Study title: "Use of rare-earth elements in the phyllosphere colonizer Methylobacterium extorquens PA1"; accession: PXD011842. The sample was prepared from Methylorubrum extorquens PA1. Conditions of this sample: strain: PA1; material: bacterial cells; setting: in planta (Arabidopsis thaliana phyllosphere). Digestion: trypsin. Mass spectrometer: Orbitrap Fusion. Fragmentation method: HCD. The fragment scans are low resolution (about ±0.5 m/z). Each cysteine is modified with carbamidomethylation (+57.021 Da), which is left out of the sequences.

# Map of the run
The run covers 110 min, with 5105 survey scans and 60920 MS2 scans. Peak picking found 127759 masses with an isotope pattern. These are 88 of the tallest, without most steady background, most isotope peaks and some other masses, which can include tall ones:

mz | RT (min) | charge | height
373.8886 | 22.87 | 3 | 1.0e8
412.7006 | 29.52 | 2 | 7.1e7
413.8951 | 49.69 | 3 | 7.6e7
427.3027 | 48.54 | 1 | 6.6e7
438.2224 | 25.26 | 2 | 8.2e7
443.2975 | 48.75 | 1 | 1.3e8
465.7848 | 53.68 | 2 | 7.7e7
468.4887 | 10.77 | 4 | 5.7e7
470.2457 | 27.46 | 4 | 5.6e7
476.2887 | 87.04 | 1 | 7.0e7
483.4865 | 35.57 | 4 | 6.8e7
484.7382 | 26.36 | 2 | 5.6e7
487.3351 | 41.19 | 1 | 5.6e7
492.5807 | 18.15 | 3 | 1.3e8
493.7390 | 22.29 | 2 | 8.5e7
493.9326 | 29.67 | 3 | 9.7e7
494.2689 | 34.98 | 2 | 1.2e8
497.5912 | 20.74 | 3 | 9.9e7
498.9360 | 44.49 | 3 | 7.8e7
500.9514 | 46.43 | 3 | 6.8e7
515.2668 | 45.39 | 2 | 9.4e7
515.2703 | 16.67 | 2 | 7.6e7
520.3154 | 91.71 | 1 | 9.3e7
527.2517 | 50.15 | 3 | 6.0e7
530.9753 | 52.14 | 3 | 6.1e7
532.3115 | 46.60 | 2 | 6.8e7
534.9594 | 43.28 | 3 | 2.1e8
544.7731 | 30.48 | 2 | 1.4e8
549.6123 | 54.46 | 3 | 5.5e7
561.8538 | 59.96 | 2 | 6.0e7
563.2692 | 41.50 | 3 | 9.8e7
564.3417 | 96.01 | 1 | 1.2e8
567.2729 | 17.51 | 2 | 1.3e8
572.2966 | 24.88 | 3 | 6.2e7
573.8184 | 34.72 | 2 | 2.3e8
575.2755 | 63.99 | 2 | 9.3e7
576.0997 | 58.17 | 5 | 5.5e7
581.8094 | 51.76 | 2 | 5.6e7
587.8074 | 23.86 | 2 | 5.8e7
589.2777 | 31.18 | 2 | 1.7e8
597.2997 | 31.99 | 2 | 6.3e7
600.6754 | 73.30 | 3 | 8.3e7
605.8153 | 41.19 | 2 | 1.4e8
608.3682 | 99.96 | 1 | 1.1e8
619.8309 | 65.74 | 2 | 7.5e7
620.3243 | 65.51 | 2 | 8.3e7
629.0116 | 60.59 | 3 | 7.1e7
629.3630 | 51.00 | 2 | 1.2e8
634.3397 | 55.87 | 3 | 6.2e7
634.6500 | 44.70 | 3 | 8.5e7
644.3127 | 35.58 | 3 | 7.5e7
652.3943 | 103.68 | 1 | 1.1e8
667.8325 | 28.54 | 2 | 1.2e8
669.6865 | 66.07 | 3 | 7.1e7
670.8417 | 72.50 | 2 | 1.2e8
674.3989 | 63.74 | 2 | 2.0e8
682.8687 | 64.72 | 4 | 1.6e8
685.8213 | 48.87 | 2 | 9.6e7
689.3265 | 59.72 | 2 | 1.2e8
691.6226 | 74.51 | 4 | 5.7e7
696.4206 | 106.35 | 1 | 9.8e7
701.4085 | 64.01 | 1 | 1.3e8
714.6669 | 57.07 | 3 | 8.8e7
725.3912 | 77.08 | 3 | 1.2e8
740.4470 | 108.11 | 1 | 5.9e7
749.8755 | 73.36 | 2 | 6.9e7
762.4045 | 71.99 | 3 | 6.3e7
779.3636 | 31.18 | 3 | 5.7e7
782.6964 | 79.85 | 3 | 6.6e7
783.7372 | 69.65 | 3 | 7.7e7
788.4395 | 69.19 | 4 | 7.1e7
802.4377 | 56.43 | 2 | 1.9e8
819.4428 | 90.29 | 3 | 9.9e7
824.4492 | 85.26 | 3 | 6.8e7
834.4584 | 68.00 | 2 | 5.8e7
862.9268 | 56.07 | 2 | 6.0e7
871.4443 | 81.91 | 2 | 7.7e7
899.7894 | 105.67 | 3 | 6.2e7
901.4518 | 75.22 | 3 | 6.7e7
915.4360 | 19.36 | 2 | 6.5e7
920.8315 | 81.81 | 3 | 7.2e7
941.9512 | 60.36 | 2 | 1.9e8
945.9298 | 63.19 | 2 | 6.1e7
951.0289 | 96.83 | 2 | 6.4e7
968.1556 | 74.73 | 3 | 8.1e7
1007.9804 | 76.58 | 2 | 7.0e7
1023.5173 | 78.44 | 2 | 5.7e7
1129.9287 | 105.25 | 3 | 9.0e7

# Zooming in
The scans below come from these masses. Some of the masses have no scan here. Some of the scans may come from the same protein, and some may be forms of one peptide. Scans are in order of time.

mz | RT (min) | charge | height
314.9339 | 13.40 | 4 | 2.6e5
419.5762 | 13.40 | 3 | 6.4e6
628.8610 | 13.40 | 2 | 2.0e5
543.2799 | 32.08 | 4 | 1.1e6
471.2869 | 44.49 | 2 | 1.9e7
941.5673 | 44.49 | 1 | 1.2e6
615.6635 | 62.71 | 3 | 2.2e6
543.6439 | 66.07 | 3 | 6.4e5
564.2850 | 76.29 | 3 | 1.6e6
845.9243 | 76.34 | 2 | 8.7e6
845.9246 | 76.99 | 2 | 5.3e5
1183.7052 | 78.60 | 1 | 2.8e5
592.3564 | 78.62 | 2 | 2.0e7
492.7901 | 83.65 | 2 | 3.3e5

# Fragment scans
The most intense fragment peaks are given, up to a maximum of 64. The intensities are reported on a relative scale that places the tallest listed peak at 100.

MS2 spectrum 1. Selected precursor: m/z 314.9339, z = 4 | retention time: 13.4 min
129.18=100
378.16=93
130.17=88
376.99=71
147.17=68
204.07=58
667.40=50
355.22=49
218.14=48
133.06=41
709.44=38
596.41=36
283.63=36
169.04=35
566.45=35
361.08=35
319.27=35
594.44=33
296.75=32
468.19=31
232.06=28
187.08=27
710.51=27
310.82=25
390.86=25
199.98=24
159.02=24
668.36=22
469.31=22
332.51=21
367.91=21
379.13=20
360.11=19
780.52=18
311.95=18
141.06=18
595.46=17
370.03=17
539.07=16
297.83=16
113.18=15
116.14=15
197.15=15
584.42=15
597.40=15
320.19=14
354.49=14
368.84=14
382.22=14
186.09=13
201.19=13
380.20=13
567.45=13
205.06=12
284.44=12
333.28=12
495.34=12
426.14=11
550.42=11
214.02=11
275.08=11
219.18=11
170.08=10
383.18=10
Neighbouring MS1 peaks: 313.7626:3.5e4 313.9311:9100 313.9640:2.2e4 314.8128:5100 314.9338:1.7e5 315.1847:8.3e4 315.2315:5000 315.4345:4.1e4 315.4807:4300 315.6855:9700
Call: LKRPVDAVCAK
Confidence: 99%
Fragment matches:
y1: 147.17
y2: 218.14
y3: 378.16
b4: 495.34
b5: 594.44
b6: 709.44
b6^2+: 355.22
b7: 780.52
b7^2+: 390.86
y1-H2O: 129.18
y3 isotope: 379.13
b5 isotope: 595.46

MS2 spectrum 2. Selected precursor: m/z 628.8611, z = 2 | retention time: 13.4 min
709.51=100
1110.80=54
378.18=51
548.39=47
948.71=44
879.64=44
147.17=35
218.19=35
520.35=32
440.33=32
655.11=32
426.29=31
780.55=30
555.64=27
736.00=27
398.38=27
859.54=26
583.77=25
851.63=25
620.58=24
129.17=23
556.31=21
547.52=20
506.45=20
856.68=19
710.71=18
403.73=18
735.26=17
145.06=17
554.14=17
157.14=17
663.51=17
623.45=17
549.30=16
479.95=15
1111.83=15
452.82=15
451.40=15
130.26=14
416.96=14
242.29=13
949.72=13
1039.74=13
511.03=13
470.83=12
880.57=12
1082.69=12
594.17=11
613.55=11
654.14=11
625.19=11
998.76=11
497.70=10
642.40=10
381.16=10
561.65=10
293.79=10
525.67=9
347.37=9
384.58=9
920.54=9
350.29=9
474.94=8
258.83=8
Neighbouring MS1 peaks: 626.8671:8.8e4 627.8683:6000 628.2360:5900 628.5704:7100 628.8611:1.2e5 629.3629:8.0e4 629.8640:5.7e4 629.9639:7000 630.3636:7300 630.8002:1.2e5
Same neutral mass as scan 1, in a different charge state and at about the same time. The peaks in common include that scan's b6, b7, y1, y2 and y3.
Call: LKRPVDAVCAK
Confidence: 99%
Fragment matches:
y1: 147.17
y2: 218.19
y3: 378.18
y5: 548.39
y6: 663.51
y8: 859.54
b2: 242.29
b3: 398.38
b6: 709.51
b7: 780.55
b8: 879.64
b8^2+: 440.33
b9: 1039.74
b9^2+: 520.35
b10: 1110.80
y1-H2O: 129.17
a8: 851.63
a10: 1082.69
y5 isotope: 549.30
b6 isotope: 710.71
b8 isotope: 880.57
b10 isotope: 1111.83

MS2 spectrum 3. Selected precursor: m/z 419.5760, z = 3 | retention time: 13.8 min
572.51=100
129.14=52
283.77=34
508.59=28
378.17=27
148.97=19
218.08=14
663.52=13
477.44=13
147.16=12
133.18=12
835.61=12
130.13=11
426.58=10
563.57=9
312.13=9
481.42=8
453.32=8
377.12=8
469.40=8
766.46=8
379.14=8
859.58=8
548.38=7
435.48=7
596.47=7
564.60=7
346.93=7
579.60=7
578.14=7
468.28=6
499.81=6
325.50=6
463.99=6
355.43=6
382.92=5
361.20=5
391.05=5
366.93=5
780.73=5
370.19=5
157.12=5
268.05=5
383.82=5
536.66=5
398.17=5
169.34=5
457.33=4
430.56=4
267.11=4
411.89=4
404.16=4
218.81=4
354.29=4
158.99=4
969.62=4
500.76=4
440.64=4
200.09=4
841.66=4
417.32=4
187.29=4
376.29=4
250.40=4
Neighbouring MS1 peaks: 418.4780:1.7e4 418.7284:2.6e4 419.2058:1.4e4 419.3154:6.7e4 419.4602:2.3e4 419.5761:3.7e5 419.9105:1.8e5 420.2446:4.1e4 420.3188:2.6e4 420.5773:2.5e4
The same neutral mass as scan 1, at another charge and at about the same time. The peaks in common include scan 1's b6^2+, b7, b7^2+, y1, y2 and y3.
Call: LKRPVDAVCAK
Confidence: 99%
Fragment matches:
y1: 147.16
y2: 218.08
y3: 378.17
y5: 548.38
y6: 663.52
y8: 859.58
y9^2+: 508.59
y10^2+: 572.51
b6^2+: 355.43
b7: 780.73
b7^2+: 391.05
y1-H2O: 129.14
y3-NH3: 361.20
y10-H2O^2+: 563.57
y4 or b4-H2O: 477.44
y3 isotope: 379.14

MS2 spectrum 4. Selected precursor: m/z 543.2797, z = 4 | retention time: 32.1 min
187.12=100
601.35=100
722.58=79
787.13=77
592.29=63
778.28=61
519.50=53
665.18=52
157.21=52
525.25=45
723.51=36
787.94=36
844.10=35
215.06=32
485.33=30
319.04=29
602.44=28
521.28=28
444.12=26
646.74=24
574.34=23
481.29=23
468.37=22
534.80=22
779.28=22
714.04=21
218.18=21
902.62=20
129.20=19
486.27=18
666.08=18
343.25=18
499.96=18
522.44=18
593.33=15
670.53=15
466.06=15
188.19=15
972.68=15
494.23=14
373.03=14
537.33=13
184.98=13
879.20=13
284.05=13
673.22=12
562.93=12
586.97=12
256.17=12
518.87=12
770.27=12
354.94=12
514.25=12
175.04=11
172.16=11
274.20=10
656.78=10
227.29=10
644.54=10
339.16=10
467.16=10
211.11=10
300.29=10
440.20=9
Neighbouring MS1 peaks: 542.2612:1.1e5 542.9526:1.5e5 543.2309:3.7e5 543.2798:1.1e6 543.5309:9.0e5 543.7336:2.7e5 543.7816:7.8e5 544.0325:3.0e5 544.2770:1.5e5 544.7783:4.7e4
Call: no peptide assigned

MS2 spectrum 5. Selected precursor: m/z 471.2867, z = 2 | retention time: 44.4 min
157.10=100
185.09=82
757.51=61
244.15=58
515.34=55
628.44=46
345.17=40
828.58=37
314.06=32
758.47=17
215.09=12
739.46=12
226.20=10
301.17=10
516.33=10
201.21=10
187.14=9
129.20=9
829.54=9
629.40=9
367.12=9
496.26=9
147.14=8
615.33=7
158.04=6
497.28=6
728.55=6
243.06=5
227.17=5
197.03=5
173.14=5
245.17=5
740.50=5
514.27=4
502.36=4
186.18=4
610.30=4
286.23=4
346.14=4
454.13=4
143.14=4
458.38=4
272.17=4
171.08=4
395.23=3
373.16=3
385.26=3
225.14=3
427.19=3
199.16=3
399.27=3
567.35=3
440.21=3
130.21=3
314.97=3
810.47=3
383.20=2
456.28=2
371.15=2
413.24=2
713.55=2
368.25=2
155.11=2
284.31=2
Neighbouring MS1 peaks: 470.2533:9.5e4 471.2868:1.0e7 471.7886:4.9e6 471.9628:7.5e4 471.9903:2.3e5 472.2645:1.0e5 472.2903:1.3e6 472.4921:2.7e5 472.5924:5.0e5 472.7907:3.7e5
Call: LAELGITPK
Confidence: 99%
Fragment matches:
y1: 147.14
y2: 244.15
y3: 345.17
y4: 458.38
y5: 515.34
y6: 628.44
y7: 757.51
y8: 828.58
b2: 185.09
b3: 314.06
b4: 427.19
y1-H2O: 129.20
y2-H2O: 226.20
y4-H2O: 440.21
y7-H2O: 739.46
y8-H2O: 810.47
a2: 157.10
a3: 286.23
a4: 399.27
a5: 456.28
y5 isotope: 516.33
y6 isotope: 629.40
y7 isotope: 758.47
y8 isotope: 829.54

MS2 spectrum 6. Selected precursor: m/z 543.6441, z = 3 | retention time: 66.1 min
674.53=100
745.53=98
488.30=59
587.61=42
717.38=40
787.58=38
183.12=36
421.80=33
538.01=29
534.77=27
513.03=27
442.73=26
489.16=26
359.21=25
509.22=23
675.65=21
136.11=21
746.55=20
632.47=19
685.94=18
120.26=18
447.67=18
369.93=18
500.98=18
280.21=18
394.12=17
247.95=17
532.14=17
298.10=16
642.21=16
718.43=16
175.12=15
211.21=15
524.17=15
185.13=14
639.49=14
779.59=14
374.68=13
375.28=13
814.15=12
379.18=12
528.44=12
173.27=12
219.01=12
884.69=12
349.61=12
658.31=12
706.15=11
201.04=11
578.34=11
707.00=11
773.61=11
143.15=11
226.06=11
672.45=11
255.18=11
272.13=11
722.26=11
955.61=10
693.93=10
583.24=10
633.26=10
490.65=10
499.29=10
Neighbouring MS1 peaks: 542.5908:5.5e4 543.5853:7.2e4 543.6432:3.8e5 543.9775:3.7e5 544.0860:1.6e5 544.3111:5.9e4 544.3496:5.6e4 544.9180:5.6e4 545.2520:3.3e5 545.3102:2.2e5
Call: SMAREGIPLSVISLR
Confidence: 99%
Fragment matches:
y1: 175.12
y3: 375.28
y4: 488.30
y5: 587.61
y6: 674.53
y7: 787.58
y8: 884.69
y13^2+: 706.15
b6: 632.47
b7: 745.53
b8^2+: 421.80
b9: 955.61
b3-H2O: 272.13
precursor-H2O^3+: 538.01
y4 isotope: 489.16
y6 isotope: 675.65
b7 isotope: 746.55

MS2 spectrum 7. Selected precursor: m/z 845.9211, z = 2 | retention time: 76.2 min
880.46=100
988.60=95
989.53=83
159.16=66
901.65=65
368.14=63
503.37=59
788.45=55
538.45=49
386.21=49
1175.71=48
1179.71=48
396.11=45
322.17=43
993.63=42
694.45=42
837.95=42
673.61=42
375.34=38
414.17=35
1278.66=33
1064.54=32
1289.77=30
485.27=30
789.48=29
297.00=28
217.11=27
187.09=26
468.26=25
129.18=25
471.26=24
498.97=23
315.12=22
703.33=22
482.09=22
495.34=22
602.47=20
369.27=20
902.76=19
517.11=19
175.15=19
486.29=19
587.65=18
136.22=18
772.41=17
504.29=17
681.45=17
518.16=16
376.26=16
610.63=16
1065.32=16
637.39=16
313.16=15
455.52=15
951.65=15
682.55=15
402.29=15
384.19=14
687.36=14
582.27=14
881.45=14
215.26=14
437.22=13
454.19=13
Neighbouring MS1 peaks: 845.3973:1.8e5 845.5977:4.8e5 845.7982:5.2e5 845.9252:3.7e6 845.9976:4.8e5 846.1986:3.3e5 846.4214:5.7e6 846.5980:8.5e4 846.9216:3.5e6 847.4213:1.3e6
Call: SVDTNWSLDAVQSLR
Confidence: 99%
Fragment matches:
y1: 175.15
y3: 375.34
y4: 503.37
y5: 602.47
y6: 673.61
y7: 788.45
y8: 901.65
y9: 988.60
b2: 187.09
b6: 703.33
b7-H2O: 772.41
y4 isotope: 504.29
y7 isotope: 789.48
y8 isotope: 902.76

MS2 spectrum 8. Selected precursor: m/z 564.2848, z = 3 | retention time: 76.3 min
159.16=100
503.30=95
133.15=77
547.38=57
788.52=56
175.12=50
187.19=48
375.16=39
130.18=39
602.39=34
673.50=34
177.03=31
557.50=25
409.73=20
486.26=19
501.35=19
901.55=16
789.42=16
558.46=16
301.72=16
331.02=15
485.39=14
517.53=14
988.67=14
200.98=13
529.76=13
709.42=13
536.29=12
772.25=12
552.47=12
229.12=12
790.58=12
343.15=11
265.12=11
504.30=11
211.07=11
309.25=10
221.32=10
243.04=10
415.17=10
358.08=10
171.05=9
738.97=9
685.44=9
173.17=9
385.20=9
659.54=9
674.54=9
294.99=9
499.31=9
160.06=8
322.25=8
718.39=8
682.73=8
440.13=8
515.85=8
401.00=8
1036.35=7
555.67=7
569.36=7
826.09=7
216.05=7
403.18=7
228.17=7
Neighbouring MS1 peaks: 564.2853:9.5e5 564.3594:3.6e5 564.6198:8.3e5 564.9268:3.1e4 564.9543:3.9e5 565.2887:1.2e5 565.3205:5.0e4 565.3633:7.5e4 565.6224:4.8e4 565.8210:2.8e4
The same neutral mass as scan 7, at another charge and at about the same time. The peaks in common include scan 7's y1, y3, y4, y5, y6, y7, y8 and y9.
Call: SVDTNWSLDAVQSLR
Confidence: 99%
Fragment matches:
y1: 175.12
y3: 375.16
y4: 503.30
y5: 602.39
y5^2+: 301.72
y6: 673.50
y7: 788.52
y8: 901.55
y9: 988.67
b2: 187.19
b4: 403.18
y4-H2O: 485.39
b4-H2O: 385.20
b5-H2O: 499.31
b10-H2O^2+: 536.29
imm W: 159.16
y4 isotope: 504.30
y6 isotope: 674.54
y7 isotope: 789.42

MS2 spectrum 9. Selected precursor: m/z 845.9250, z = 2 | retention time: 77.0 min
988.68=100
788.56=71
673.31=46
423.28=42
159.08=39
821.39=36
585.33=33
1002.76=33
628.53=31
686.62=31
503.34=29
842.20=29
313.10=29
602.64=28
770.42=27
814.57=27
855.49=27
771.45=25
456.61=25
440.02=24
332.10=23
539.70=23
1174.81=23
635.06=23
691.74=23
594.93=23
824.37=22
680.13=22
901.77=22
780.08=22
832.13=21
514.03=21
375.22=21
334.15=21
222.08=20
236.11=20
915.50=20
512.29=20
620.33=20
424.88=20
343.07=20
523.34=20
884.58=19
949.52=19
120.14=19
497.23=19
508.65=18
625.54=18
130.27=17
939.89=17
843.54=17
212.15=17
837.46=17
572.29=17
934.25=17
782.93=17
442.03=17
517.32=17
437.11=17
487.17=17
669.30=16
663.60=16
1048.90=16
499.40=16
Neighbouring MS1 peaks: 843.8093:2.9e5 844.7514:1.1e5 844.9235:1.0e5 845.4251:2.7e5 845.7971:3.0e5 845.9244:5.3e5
The same neutral mass as scan 8, in a different charge state. Recurring here: that scan's y4, y5, y6, y7, y8 and y9.
Call: SVDTNWSLDAVQSLR
Confidence: 99%
Fragment matches:
y4: 503.34
y5: 602.64
y6: 673.31
y7: 788.56
y8: 901.77
y9: 988.68
y10: 1174.81
b5: 517.32
y8-NH3: 884.58
b5-H2O: 499.40
y3 or a4: 375.22
y12-H2O^2+ or b6-NH3: 686.62
imm W: 159.08

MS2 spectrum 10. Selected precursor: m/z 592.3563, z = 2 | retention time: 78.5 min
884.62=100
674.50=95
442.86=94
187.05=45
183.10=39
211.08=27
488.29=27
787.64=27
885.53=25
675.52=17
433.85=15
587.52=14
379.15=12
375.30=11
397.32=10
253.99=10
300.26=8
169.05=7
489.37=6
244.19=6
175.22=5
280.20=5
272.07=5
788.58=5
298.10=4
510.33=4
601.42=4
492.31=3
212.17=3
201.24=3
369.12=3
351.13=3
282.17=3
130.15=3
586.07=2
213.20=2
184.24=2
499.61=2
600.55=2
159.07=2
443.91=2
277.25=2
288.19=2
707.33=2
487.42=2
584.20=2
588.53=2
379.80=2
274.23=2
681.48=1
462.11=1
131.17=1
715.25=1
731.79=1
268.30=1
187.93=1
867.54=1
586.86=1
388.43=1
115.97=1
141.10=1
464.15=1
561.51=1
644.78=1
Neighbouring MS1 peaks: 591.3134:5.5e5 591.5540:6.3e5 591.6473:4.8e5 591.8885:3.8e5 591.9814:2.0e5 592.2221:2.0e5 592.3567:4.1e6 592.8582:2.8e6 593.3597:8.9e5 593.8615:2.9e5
Relative to scan 6, this peptide measures about 445.21 Da lighter. Shared peaks include that scan's y1, y3, y4, y5, y6, y7 and y8. Shifted by that mass: that scan's b6 to 187.05 (b2 here), b7 to 300.26 (b3 here), b9 to 510.33 (b5 here).
Call: EGIPLSVISLR
Confidence: 99%
Fragment matches:
y1: 175.22
y3: 375.30
y4: 488.29
y5: 587.52
y6: 674.50
y7: 787.64
y8: 884.62
y8^2+: 442.86
b2: 187.05
b3: 300.26
b4: 397.32
b5: 510.33
y8-H2O^2+: 433.85
b2-H2O: 169.05
b3-H2O: 282.17
b4-H2O: 379.15
b5-H2O: 492.31
y4 isotope: 489.37
y5 isotope: 588.53
y6 isotope: 675.52
y7 isotope: 788.58
y8 isotope: 885.53

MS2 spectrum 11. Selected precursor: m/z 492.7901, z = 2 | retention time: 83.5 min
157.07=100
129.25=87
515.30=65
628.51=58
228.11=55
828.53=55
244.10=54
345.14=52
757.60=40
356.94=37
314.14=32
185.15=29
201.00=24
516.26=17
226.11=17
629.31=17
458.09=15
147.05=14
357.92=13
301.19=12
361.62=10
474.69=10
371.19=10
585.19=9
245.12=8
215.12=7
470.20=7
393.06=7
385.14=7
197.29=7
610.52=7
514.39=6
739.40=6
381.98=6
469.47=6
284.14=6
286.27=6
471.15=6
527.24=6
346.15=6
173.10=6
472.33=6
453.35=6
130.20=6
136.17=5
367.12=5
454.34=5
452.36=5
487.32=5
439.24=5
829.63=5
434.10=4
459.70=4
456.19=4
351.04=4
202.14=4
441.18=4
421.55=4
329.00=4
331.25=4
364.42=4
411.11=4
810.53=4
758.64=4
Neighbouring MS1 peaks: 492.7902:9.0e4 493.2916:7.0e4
Relative to scan 5, this peptide measures about 43.01 Da heavier. Recurring here: that scan's y1, y2, y3, y4, y5, y6, y7 and y8. Moved by the same mass: scan 5's b2 to 228.11, b4 to 470.20.
Call: (carb)-LAELGITPK
Confidence: 90%
Fragment matches:
y1: 147.05
y2: 244.10
y3: 345.14
y4: 458.09
y5: 515.30
y6: 628.51
y7: 757.60
y8: 828.53
b1: 157.07
b2: 228.11
b4: 470.20
b5: 527.24
y2-H2O: 226.11
y7-H2O: 739.40
y5 isotope: 516.26
y6 isotope: 629.31
y7 isotope: 758.64
y8 isotope: 829.63

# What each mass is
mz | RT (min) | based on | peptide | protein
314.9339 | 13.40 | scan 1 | LKRPVDAVCAK | Uncharacterized protein (A0A2N9AZ19)
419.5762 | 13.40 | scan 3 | LKRPVDAVCAK | Uncharacterized protein (A0A2N9AZ19)
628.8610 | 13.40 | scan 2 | LKRPVDAVCAK | Uncharacterized protein (A0A2N9AZ19)
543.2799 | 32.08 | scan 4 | no label | -
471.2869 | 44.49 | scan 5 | LAELGITPK | Uncharacterized protein (A0A2N9AZ19)
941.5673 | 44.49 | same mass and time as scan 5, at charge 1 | LAELGITPK | Uncharacterized protein (A0A2N9AZ19)
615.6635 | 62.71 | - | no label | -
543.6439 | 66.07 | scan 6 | SMAREGIPLSVISLR | Uncharacterized protein (A0A2N9AZ19)
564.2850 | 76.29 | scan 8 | SVDTNWSLDAVQSLR | Uncharacterized protein (A0A2N9AZ19)
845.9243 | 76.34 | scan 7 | SVDTNWSLDAVQSLR | Uncharacterized protein (A0A2N9AZ19)
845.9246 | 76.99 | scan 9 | SVDTNWSLDAVQSLR | Uncharacterized protein (A0A2N9AZ19)
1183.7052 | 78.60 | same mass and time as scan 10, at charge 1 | EGIPLSVISLR | Uncharacterized protein (A0A2N9AZ19)
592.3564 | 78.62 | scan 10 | EGIPLSVISLR | Uncharacterized protein (A0A2N9AZ19)
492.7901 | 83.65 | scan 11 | (carb)-LAELGITPK | Uncharacterized protein (A0A2N9AZ19)

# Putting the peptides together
- Scans 1, 2, 3, 5, 6, 7, 8, 9, 10 and 11: 5 peptides of Uncharacterized protein (KEC54_02110, A0A2N9AZ19, Methylorubrum extorquens). These scans cover residues 2-51 of its 54 residues.